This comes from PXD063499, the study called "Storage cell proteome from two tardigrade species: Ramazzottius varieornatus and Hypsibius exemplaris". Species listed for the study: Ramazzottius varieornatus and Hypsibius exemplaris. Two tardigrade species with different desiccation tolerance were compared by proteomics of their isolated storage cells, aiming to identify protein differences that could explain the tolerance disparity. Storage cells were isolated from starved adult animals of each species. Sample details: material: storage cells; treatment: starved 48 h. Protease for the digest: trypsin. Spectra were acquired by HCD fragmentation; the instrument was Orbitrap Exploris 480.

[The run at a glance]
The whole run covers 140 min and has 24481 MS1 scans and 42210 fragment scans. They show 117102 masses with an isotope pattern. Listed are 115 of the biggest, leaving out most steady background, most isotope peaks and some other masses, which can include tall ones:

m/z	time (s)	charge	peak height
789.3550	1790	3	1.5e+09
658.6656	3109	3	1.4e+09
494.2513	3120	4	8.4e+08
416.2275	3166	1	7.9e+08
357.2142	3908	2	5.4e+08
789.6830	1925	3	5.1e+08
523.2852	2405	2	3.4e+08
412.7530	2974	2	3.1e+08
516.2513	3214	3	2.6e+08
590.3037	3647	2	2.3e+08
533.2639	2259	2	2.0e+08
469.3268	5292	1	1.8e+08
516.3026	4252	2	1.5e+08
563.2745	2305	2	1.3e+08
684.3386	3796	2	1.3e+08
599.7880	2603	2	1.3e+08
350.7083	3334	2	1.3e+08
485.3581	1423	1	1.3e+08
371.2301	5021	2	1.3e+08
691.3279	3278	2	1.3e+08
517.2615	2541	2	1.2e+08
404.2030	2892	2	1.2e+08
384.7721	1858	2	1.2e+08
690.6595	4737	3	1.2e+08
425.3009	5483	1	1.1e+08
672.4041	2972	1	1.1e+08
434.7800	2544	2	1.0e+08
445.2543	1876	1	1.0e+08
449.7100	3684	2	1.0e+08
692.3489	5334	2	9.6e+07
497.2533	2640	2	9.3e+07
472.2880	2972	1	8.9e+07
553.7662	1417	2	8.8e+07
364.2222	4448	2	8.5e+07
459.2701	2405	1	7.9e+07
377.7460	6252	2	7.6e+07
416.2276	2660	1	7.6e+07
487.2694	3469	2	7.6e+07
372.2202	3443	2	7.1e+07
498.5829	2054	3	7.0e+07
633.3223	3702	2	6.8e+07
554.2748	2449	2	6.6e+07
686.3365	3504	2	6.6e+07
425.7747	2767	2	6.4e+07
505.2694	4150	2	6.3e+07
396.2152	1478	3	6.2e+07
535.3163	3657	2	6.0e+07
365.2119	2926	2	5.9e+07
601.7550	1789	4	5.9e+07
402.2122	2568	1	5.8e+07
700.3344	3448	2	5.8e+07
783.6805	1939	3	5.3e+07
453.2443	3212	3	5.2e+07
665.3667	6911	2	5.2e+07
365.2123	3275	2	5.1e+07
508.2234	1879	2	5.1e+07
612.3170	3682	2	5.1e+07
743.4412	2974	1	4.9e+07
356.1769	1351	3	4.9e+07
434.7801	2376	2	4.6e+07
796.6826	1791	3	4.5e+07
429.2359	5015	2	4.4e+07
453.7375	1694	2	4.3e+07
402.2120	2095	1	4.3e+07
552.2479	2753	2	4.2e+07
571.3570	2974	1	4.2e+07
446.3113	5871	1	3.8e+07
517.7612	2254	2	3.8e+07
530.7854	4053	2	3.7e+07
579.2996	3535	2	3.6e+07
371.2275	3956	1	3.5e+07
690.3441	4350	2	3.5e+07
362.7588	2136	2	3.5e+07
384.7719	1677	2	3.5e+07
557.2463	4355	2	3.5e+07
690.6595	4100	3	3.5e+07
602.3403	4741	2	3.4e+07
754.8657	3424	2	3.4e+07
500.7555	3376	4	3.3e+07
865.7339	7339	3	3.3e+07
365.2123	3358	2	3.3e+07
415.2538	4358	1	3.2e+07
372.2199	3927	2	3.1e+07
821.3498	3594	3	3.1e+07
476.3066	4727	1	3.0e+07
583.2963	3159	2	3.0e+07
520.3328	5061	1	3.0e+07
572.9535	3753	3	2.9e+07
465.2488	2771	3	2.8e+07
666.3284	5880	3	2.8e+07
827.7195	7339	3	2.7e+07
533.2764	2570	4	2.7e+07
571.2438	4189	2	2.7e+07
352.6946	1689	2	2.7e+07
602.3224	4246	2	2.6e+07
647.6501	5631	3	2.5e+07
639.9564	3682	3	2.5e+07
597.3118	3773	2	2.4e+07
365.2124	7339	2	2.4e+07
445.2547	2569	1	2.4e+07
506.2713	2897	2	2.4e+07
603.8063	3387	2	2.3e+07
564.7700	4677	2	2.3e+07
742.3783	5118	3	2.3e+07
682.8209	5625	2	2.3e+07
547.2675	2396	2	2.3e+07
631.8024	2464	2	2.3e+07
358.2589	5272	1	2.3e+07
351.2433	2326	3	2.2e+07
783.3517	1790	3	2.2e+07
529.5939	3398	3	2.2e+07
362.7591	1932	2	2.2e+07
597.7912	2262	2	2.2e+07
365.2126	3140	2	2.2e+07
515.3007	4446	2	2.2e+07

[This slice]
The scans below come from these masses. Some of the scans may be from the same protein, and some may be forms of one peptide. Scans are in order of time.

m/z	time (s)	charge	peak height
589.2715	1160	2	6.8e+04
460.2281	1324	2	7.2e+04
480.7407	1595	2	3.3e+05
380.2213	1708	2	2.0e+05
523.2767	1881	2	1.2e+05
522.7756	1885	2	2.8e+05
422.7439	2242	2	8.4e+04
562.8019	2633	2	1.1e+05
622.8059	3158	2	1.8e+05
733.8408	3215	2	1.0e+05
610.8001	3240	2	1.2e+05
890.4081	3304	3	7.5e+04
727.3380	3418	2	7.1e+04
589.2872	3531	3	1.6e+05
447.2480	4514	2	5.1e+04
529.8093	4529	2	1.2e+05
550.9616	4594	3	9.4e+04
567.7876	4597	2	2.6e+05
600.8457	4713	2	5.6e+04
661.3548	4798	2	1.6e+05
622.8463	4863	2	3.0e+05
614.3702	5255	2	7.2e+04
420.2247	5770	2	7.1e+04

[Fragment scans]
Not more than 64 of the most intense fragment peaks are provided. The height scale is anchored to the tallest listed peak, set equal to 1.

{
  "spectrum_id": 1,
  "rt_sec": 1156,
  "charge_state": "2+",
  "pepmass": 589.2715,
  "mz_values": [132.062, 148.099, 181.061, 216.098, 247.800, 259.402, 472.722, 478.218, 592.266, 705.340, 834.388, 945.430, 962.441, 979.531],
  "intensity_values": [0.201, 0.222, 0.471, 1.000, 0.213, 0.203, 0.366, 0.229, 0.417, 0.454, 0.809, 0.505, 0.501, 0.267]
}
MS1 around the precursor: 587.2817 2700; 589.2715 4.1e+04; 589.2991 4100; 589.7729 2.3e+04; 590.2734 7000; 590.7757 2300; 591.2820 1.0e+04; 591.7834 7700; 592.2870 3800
Annotated peaks: b2 = 216.098, y8-18^2 = 472.722, y4 = 478.218, y5 = 592.266, y6 = 705.340, y7 = 834.388, y8-17 = 945.430, y8 = 962.441
Likeliest peptide: SQQELNDESK
Certainty: 0.99
From: Eukaryotic translation initiation factor 3 subunit A (BV898_14179, A0A1W0W8L0)

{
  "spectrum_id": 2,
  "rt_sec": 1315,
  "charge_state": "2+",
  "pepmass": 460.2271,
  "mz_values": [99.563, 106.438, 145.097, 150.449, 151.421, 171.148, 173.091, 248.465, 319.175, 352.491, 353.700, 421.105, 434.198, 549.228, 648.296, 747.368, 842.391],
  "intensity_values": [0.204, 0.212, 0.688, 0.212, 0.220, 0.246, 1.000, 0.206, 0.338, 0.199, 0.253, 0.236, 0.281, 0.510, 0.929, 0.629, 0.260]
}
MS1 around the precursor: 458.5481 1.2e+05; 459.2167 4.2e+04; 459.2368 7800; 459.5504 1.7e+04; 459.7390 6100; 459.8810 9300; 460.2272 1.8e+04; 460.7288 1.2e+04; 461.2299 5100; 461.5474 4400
Annotated peaks: a2 = 145.097, b2 = 173.091, y3 = 319.175, y4 = 434.198, y5 = 549.228, y6 = 648.296, y7 = 747.368
Likeliest peptide: TAVVDDGSR
Certainty: 0.99
From: Eukaryotic translation initiation factor 3 subunit A (BV898_14179, A0A1W0W8L0)

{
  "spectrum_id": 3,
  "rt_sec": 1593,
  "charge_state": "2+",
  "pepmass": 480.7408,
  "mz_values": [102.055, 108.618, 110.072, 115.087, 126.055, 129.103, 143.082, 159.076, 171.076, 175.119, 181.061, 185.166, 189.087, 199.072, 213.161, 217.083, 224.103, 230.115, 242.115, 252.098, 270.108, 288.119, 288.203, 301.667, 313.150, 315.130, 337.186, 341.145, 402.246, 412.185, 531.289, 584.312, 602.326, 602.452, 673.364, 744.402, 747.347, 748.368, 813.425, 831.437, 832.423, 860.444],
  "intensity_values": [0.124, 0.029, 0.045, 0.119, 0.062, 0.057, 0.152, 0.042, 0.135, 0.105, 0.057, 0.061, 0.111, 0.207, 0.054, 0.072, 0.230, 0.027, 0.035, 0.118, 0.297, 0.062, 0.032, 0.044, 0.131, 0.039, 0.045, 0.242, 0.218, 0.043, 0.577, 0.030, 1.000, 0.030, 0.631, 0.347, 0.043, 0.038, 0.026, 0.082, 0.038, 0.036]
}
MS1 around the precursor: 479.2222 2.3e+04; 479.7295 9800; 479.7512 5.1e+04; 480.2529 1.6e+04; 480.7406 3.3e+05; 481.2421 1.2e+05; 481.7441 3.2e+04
Annotated peaks: a1 = 102.055, internal AA-28 = 115.087, internal AA = 143.082, internal SA = 159.076, y1 = 175.119, a2 = 189.087, b2-18 = 199.072, b2 = 217.083, internal SAA = 230.115, b3-18 = 270.108, b3 = 288.119, y2 = 288.203, y5^2 = 301.667, internal AEN = 315.130, y6^2 = 337.186, b4-18 = 341.145, y3 = 402.246, b5-18 = 412.185, y4 = 531.289, y5-18 = 584.312, y5 = 602.326, y6 = 673.364, y7 = 744.402, y8-18 = 813.425, y8 = 831.437
Likeliest peptide: ESAAAENLR
Certainty: 0.99
From: Eukaryotic translation initiation factor 3 subunit A (BV898_14179, A0A1W0W8L0)

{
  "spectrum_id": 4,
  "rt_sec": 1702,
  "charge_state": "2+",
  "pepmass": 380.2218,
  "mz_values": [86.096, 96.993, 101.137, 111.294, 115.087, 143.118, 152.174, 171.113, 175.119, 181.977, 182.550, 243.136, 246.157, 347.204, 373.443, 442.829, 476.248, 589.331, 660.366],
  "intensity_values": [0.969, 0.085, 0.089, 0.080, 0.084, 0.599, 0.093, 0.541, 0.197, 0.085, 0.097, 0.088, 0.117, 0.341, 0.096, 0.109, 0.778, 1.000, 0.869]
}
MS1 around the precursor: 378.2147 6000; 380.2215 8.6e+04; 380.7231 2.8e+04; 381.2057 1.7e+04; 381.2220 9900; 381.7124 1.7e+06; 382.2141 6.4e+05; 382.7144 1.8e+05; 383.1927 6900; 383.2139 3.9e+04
Annotated peaks: Imm-L/I = 86.096, a2 = 143.118, b2 = 171.113, y1 = 175.119, internal IE = 243.136, y2 = 246.157, y3 = 347.204, y4 = 476.248, y5 = 589.331, y6 = 660.366
Likeliest peptide: VAIETAR
Certainty: 0.99
From: Eukaryotic translation initiation factor 3 subunit A (BV898_14179, A0A1W0W8L0)

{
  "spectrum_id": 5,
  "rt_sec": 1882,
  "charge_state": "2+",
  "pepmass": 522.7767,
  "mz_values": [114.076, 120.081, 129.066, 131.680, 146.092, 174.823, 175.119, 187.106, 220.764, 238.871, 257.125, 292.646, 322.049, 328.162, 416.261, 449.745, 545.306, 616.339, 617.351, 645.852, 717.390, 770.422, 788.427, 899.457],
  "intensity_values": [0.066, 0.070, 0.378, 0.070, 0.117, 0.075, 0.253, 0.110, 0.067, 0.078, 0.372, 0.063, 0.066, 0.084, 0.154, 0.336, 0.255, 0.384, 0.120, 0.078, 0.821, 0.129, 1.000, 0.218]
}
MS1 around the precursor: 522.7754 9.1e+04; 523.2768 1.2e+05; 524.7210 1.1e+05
Annotated peaks: b2 = 129.066, y1 = 175.119, b3 = 257.125, b4 = 328.162, y3 = 416.261, y8-18^2 = 449.745, y4 = 545.306, y5 = 616.339, y6 = 717.390, y7-18 = 770.422, y7 = 788.427, y8-17 = 899.457
Likeliest peptide: GAQATAEQLR
Certainty: 0.99
From: UBA domain-containing protein (BV898_08077, A0A1W0WRG4)

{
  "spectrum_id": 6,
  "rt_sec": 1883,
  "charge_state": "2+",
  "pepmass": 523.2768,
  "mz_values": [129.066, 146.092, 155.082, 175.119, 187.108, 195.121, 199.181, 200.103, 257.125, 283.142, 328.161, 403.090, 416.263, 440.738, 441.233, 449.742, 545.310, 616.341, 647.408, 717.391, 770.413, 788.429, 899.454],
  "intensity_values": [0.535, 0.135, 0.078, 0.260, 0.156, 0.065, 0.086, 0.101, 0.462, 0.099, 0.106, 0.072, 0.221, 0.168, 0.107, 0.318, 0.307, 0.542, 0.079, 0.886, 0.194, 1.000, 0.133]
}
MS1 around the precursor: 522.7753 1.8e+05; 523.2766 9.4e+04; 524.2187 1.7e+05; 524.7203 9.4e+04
Annotated peaks: b2 = 129.066, y1 = 175.119, internal AQ = 200.103, b3 = 257.125, b4 = 328.161, y3 = 416.263, y8-18^2 = 449.742, y4 = 545.310, y5 = 616.341, y6 = 717.391, y7-18 = 770.413, y7 = 788.429, y8-17 = 899.454
Likeliest peptide: GAQATAEQLR isolated at M+1
Certainty: 0.99
From: UBA domain-containing protein (BV898_08077, A0A1W0WRG4)

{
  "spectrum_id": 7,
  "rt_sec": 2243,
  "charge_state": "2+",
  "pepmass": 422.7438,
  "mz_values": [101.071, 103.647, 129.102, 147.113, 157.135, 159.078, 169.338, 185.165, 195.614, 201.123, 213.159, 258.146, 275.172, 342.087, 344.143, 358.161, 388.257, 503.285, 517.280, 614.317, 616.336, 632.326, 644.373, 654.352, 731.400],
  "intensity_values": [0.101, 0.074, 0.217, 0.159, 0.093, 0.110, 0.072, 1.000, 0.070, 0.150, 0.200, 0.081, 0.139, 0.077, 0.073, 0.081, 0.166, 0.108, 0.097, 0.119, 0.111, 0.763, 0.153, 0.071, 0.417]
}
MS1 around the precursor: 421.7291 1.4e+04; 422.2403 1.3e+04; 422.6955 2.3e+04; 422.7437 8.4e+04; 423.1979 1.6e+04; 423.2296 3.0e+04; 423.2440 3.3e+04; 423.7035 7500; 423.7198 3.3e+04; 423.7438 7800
Annotated peaks: Imm-Q = 101.071, y1-18 = 129.102, y1 = 147.113, a2 = 185.165, b2 = 213.159, y2-17 = 258.146, y2 = 275.172, internal VED = 344.143, internal EDL = 358.161, y3 = 388.257, y4 = 503.285, y5-18 = 614.317, y5 = 632.326, y6 = 731.400
Likeliest peptide: LVEDLQK
Certainty: 0.98
From: Eukaryotic translation initiation factor 3 subunit A (BV898_14179, A0A1W0W8L0)

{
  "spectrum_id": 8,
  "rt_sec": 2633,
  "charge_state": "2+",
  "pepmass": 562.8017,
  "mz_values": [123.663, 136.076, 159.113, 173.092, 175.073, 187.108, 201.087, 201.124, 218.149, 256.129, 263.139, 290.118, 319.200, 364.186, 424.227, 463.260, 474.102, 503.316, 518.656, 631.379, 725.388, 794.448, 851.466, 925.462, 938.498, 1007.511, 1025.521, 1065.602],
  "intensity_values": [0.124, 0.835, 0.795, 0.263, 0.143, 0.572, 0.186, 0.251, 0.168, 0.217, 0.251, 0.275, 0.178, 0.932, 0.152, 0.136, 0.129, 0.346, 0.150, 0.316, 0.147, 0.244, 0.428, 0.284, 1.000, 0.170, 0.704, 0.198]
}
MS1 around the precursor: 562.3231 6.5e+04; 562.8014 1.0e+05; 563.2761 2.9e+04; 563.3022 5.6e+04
Annotated peaks: Imm-Y = 136.076, a2 = 159.113, internal TA = 173.092, internal SS = 175.073, b2 = 187.108, y2-17 = 201.124, y2 = 218.149, b3-18 = 256.129, y3 = 319.200, y5 = 503.316, y6 = 631.379, y7 = 794.448, y8 = 851.466, y9 = 938.498, y10-18 = 1007.511, y10 = 1025.521
Likeliest peptide: VSSGYQALTAK
Certainty: 0.99
From: Eukaryotic translation initiation factor 2 subunit 2 (BV898_06213, A0A1W0WWU0)

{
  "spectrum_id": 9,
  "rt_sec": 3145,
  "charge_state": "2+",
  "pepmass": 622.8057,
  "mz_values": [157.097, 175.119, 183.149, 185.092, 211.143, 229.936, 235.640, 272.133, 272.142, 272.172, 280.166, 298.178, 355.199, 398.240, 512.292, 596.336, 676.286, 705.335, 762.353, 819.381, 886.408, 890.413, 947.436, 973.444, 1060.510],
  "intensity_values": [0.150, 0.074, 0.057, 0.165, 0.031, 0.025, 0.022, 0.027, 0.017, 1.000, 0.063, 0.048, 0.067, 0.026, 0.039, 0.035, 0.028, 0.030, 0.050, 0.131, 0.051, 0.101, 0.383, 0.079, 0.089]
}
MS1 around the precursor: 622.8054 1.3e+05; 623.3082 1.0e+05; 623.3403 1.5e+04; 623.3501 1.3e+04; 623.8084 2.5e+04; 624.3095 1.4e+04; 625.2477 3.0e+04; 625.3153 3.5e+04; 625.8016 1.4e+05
Annotated peaks: a2 = 157.097, y1 = 175.119, internal PI-28 = 183.149, b2 = 185.092, internal PI = 211.143, y2 = 272.172, b3-18 = 280.166, b3 = 298.178, b4 = 355.199, y6 = 705.335, y7 = 762.353, y8 = 819.381, y9 = 890.413, y10 = 947.436, b11 = 973.444, y11 = 1060.510
Likeliest peptide: SPIGAGGGFNDPR
Certainty: 0.99
From: UBA domain-containing protein (BV898_08077, A0A1W0WRG4)

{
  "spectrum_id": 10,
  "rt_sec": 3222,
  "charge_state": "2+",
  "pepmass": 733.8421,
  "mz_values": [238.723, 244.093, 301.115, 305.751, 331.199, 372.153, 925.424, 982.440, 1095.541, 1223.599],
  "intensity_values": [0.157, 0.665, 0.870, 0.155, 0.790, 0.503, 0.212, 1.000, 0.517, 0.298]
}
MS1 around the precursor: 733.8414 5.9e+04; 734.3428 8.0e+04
Annotated peaks: b2 = 244.093, b3 = 301.115, y3 = 331.199, b4 = 372.153, y9 = 925.424, y10 = 982.440, y11 = 1095.541, y13 = 1223.599
Likeliest peptide: DQGALGGYSTADPSK
Certainty: 0.90
From: UBA domain-containing protein (BV898_08077, A0A1W0WRG4)

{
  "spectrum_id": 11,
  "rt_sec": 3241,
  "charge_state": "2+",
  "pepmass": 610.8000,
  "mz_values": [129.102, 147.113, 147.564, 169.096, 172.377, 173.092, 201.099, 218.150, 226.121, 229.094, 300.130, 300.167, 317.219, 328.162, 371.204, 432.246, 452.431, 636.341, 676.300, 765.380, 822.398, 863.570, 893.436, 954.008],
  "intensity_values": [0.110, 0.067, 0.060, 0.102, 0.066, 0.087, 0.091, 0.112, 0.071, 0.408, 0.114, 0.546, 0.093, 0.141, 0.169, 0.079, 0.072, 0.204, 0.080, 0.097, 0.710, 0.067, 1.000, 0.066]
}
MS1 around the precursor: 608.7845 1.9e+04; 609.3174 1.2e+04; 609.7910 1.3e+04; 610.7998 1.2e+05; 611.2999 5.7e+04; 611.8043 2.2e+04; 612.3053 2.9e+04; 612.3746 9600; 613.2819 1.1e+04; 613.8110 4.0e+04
Annotated peaks: y1-18 = 129.102, y1 = 147.113, a4 = 201.099, y2 = 218.150, b4 = 229.094, a5 = 300.167, y3 = 317.219, b5 = 328.162, y4 = 432.246, y6 = 636.341, y7 = 765.380, y8 = 822.398, y9 = 893.436
Likeliest peptide: GGGGVAGEGFDVAK
Certainty: 0.99
From: GTP-binding protein 128up (BV898_08464, A0A1W0WQU8)

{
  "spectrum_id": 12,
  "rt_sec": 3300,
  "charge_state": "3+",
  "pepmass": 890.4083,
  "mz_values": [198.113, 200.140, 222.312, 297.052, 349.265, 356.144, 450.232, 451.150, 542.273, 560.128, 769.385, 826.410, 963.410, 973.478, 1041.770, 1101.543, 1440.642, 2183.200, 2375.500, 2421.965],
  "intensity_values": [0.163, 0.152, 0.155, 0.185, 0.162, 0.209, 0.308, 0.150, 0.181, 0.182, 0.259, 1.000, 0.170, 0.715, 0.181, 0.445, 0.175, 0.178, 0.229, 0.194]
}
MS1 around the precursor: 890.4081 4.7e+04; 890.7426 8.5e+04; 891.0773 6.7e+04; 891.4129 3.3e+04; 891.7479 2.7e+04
Annotated peaks: b2 = 200.140, y4 = 450.232, y10-18^2 = 542.273, y7 = 769.385, y8 = 826.410, y9 = 973.478, y10 = 1101.543, b14 = 1440.642
Likeliest peptide: AKPEEPSENNAGESQQFGGYVTSSR
Certainty: 0.90
From: UBA domain-containing protein (BV898_08077, A0A1W0WRG4)

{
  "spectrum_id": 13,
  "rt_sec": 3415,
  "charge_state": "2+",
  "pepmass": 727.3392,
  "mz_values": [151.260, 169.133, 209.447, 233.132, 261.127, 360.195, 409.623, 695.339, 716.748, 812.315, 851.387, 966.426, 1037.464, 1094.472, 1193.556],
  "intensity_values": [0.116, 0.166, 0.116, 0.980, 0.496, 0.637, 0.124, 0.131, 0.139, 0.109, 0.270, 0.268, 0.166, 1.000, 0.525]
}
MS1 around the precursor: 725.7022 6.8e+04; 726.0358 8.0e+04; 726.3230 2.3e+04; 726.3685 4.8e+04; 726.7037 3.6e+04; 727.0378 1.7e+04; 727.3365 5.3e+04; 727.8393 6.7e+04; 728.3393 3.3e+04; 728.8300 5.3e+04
Annotated peaks: a2 = 233.132, b2 = 261.127, b3 = 360.195, prec-64^2 = 695.339, y7 = 851.387, y8 = 966.426, y9 = 1037.464, y10 = 1094.472, y11 = 1193.556
Likeliest peptide: M[+15.9949]LVGADSAAW[+31.9898]QEK
Certainty: 0.35
From: Aspartate aminotransferase (BV898_12431, A0A1W0WDN9), if the peptide is right

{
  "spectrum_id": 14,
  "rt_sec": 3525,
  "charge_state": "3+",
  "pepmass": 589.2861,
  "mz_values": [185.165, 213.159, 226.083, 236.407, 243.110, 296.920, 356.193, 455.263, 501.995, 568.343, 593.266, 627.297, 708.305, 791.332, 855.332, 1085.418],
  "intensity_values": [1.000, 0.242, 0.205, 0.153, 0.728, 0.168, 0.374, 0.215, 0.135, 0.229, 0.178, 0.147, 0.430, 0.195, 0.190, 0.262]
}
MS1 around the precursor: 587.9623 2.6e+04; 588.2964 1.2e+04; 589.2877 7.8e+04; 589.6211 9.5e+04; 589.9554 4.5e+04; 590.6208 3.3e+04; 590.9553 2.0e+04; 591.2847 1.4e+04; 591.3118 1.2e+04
Annotated peaks: a2 = 185.165, b2 = 213.159, internal NQ = 243.110, internal INQ = 356.193, b4 = 455.263, b5 = 568.343, y5 = 593.266, y7-64 = 791.332, y7 = 855.332, y9 = 1085.418
Likeliest peptide: VINQILTEM[+15.9949]DGM[+15.9949]NQK
Certainty: 0.99
From: vesicle-fusing ATPase (RvY_00236, A0A1D1UD02, Ramazzottius varieornatus)

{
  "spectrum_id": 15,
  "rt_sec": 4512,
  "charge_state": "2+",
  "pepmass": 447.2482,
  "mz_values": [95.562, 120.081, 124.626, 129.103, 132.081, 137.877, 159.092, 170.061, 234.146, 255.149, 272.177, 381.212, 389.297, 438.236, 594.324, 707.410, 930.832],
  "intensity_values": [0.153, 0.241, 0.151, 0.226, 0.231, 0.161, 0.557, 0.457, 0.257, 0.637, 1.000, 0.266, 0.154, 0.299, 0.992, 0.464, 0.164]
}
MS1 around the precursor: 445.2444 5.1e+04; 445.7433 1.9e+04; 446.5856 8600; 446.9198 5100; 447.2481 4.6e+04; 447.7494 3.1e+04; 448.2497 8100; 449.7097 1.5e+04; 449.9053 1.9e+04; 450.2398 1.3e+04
Annotated peaks: Imm-F = 120.081, y1-18 = 129.103, Imm-W = 159.092, y2 = 234.146, a2 = 272.177, y3 = 381.212, y4 = 438.236, y6 = 594.324, y7 = 707.410
Likeliest peptide: WIGVGFSK
Certainty: 0.95
From: DOMON domain-containing protein (BV898_09929, A0A1W0WLD3)

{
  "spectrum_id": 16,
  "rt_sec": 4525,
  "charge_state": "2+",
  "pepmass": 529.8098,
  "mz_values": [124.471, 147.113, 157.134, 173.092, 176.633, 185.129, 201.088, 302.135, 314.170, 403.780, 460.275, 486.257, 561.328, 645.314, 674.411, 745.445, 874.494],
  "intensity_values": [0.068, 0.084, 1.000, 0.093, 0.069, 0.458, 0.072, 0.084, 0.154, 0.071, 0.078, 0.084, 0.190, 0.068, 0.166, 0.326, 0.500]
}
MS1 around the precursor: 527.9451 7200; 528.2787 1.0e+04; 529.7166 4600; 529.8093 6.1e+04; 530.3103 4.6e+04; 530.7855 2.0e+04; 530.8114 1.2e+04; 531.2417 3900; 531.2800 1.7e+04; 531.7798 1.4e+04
Annotated peaks: y1 = 147.113, a2 = 157.134, internal EA-28 = 173.092, b2 = 185.129, internal EA = 201.088, internal TEA = 302.135, b3 = 314.170, y4 = 460.275, y5 = 561.328, y6 = 674.411, y7 = 745.445, y8 = 874.494
Likeliest peptide: ALEALTEAIK
Certainty: 0.99
From: Eukaryotic translation initiation factor 3 subunit A (BV898_14179, A0A1W0W8L0)

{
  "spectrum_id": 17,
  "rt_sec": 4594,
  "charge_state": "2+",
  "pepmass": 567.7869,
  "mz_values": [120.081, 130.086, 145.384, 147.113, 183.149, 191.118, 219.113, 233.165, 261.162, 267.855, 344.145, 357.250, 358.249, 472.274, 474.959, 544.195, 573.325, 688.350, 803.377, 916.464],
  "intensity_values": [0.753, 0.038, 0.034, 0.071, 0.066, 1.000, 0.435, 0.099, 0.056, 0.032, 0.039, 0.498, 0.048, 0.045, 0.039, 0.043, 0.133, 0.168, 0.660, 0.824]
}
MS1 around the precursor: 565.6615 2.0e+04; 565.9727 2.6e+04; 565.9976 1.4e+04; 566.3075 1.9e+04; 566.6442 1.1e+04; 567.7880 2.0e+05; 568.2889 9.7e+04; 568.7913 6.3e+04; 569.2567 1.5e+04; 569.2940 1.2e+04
Annotated peaks: Imm-F = 120.081, y1-17 = 130.086, y1 = 147.113, a2 = 191.118, b2 = 219.113, internal FL-28 = 233.165, internal FL = 261.162, internal LDD = 344.145, y3 = 357.250, y4 = 472.274, y5 = 573.325, y6 = 688.350, y7 = 803.377, y8 = 916.464
Likeliest peptide: AFLDDTDPIK
Certainty: 0.99
From: Aspartate aminotransferase (BV898_12431, A0A1W0WDN9)

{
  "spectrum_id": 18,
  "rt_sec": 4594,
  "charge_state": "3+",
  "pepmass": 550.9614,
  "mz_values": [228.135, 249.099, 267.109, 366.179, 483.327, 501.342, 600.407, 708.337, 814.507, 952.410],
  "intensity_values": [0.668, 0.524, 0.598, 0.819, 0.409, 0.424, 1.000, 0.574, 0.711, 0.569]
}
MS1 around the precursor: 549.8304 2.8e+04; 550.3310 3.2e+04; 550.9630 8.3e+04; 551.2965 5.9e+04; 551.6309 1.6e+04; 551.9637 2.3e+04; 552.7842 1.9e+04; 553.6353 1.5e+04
Annotated peaks: internal LN = 228.135, b2-18 = 249.099, b2 = 267.109, b3 = 366.179, y4-18 = 483.327, y4 = 501.342, y5 = 600.407, b6 = 708.337, y7 = 814.507, b8 = 952.410
Likeliest peptide: EHVLNDEDVVQIIK
Certainty: 0.99
From: GTP-binding protein 128up (BV898_08464, A0A1W0WQU8)

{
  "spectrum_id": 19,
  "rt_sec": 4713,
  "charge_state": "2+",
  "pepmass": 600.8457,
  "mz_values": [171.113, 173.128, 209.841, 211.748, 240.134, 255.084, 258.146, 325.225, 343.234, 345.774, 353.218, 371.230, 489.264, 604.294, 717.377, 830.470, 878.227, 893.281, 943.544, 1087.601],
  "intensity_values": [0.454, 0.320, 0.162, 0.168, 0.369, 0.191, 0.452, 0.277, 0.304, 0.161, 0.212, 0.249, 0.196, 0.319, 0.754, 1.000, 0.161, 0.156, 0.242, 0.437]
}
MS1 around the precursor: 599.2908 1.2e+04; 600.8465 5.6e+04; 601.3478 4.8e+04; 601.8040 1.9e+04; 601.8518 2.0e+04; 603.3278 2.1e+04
Annotated peaks: b2 = 171.113, b3-18 = 240.134, b3 = 258.146, a4 = 343.234, b4-18 = 353.218, b4 = 371.230, y4 = 489.264, y5 = 604.294, y6 = 717.377, y7 = 830.470, y8 = 943.544, y10 = 1087.601
Likeliest peptide: LGSIIIDVENK
Certainty: 0.99
From: 5-oxoprolinase (BV898_04656, A0A1W0X203)

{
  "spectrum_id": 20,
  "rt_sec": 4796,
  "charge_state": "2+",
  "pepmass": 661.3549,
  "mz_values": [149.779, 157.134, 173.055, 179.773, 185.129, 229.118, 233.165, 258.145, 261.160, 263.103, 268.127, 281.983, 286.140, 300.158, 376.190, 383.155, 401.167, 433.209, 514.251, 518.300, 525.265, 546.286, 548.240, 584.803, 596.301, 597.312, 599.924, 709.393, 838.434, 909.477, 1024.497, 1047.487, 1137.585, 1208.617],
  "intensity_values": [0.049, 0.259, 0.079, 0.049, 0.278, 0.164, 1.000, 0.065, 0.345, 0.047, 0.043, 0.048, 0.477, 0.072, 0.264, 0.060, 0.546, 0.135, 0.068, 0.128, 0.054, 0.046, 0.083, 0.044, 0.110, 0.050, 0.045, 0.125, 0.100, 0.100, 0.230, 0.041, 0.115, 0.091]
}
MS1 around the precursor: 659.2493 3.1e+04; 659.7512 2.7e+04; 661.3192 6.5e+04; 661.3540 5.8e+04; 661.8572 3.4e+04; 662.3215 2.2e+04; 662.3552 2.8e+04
Annotated peaks: a2 = 157.134, b2 = 185.129, y2 = 261.160, internal ALD = 300.158, y4 = 525.265, y5 = 596.301, y6 = 709.393, y7 = 838.434, y8 = 909.477, y9 = 1024.497, y10 = 1137.585, y11 = 1208.617
Likeliest peptide: LALDAELATYNK
Certainty: 0.99
From: Cytotardin (A0A125S9M6)

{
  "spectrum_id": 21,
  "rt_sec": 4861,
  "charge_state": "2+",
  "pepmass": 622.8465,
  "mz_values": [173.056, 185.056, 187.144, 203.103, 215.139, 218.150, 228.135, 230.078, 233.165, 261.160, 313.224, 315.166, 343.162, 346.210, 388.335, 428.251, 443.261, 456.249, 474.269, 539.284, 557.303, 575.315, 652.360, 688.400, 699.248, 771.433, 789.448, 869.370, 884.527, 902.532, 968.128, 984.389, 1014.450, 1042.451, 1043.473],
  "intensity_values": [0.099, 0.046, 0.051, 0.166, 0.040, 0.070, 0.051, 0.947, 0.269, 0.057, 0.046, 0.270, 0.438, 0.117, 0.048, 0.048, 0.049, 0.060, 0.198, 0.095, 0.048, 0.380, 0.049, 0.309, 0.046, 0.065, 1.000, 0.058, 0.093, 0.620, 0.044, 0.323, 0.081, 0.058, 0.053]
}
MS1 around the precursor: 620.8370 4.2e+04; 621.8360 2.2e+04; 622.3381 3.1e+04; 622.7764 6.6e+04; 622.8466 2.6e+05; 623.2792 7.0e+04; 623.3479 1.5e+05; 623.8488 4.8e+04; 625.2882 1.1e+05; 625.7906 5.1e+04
Annotated peaks: b2 = 173.056, internal LT-28 = 187.144, internal LT = 215.139, y2 = 218.150, internal GGL = 228.135, b3 = 230.078, a4 = 315.166, b4 = 343.162, y4 = 346.210, a5 = 428.251, y10-17^2 = 443.261, b5 = 456.249, y6 = 474.269, b6-18 = 539.284, y7 = 575.315, y8 = 688.400, b8 = 771.433, y9 = 789.448, y10-18 = 884.527, y10 = 902.532
Likeliest peptide: DGGLLTLTGAGAAK
Certainty: 0.99
From: Dihydropteridine reductase (BV898_13946, A0A1W0W969)

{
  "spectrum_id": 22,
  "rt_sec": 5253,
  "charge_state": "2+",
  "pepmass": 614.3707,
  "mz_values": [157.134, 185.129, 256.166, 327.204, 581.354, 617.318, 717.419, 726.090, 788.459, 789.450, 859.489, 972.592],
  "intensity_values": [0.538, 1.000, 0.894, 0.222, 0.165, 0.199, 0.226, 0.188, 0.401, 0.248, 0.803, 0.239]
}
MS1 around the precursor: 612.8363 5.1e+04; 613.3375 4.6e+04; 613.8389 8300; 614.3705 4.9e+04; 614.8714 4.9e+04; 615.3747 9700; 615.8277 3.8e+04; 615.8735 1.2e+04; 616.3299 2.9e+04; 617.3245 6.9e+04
Annotated peaks: a2 = 157.134, b2 = 185.129, b3 = 256.166, internal AALA = 327.204, y6 = 717.419, y7 = 788.459, y8 = 859.489, y9 = 972.592
Likeliest peptide: LAALAALDTQLK
Certainty: 0.90
From: Glucosidase 2 subunit beta (BV898_12434, A0A1W0WDW4)

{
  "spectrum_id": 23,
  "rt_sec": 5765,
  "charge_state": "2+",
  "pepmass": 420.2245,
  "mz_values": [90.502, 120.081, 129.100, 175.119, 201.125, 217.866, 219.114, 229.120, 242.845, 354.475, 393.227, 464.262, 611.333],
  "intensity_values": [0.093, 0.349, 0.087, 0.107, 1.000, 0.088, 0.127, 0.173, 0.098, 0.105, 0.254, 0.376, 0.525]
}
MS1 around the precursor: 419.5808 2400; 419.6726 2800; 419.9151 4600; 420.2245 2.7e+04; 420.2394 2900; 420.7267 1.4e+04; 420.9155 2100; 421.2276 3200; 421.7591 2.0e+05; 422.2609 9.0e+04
Annotated peaks: Imm-F = 120.081, y1 = 175.119, a2 = 201.125, internal FA = 219.114, b2 = 229.120, y3 = 393.227, y4 = 464.262, y5 = 611.333
Likeliest peptide: DLFAFAR
Certainty: 0.80
From: Trans-1,2-dihydrobenzene-1,2-diol dehydrogenase (BV898_01245, A0A1W0XCA2), if the peptide is right

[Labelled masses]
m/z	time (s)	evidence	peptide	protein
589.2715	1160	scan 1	SQQELNDESK	Eukaryotic translation initiation factor 3 subunit A (A0A1W0W8L0)
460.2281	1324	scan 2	TAVVDDGSR	Eukaryotic translation initiation factor 3 subunit A (A0A1W0W8L0)
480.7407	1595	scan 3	ESAAAENLR	Eukaryotic translation initiation factor 3 subunit A (A0A1W0W8L0)
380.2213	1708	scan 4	VAIETAR	Eukaryotic translation initiation factor 3 subunit A (A0A1W0W8L0)
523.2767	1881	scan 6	GAQATAEQLR isolated at M+1	UBA domain-containing protein (A0A1W0WRG4)
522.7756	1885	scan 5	GAQATAEQLR	UBA domain-containing protein (A0A1W0WRG4)
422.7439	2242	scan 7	LVEDLQK	Eukaryotic translation initiation factor 3 subunit A (A0A1W0W8L0)
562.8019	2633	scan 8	VSSGYQALTAK	Eukaryotic translation initiation factor 2 subunit 2 (A0A1W0WWU0)
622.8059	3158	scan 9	SPIGAGGGFNDPR	UBA domain-containing protein (A0A1W0WRG4)
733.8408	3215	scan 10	DQGALGGYSTADPSK	UBA domain-containing protein (A0A1W0WRG4)
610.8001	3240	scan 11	GGGGVAGEGFDVAK	GTP-binding protein 128up (A0A1W0WQU8)
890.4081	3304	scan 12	AKPEEPSENNAGESQQFGGYVTSSR	UBA domain-containing protein (A0A1W0WRG4)
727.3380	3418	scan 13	M[+15.9949]LVGADSAAW[+31.9898]QEK (only a guess)	Aspartate aminotransferase (A0A1W0WDN9), if the peptide is right
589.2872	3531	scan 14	VINQILTEM[+15.9949]DGM[+15.9949]NQK	vesicle-fusing ATPase (A0A1D1UD02)
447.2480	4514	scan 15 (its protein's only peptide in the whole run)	WIGVGFSK	DOMON domain-containing protein (A0A1W0WLD3) (rests on one peptide)
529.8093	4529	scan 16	ALEALTEAIK	Eukaryotic translation initiation factor 3 subunit A (A0A1W0W8L0)
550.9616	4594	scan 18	EHVLNDEDVVQIIK	GTP-binding protein 128up (A0A1W0WQU8)
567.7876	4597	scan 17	AFLDDTDPIK	Aspartate aminotransferase (A0A1W0WDN9)
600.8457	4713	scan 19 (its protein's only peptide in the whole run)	LGSIIIDVENK	5-oxoprolinase (A0A1W0X203) (rests on one peptide)
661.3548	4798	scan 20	LALDAELATYNK	Cytotardin (A0A125S9M6)
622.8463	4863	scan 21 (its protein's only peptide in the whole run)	DGGLLTLTGAGAAK	Dihydropteridine reductase (A0A1W0W969) (rests on one peptide)
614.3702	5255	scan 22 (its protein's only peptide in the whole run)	LAALAALDTQLK	Glucosidase 2 subunit beta (A0A1W0WDW4) (rests on one peptide)
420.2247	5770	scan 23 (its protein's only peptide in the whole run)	DLFAFAR (uncertain)	Trans-1,2-dihydrobenzene-1,2-diol dehydrogenase (A0A1W0XCA2), if the peptide is right (rests on one peptide)

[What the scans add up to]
- Scans 1, 2, 3, 4, 7 and 16: 6 peptides of Eukaryotic translation initiation factor 3 subunit A (BV898_14179, A0A1W0W8L0). These scans cover residues 27-36, 373-379, 472-478, 544-553, 608-616 and 971-979 of its 1061 residues.
- Scans 5, 6, 9, 10 and 12: 4 peptides of UBA domain-containing protein (BV898_08077, A0A1W0WRG4). These scans cover residues 112-121, 195-219, 589-601 and 874-888 of its 1107 residues.
- Scans 11 and 18: 2 peptides of GTP-binding protein 128up (BV898_08464, A0A1W0WQU8). These scans cover residues 46-59 and 351-364 of its 366 residues.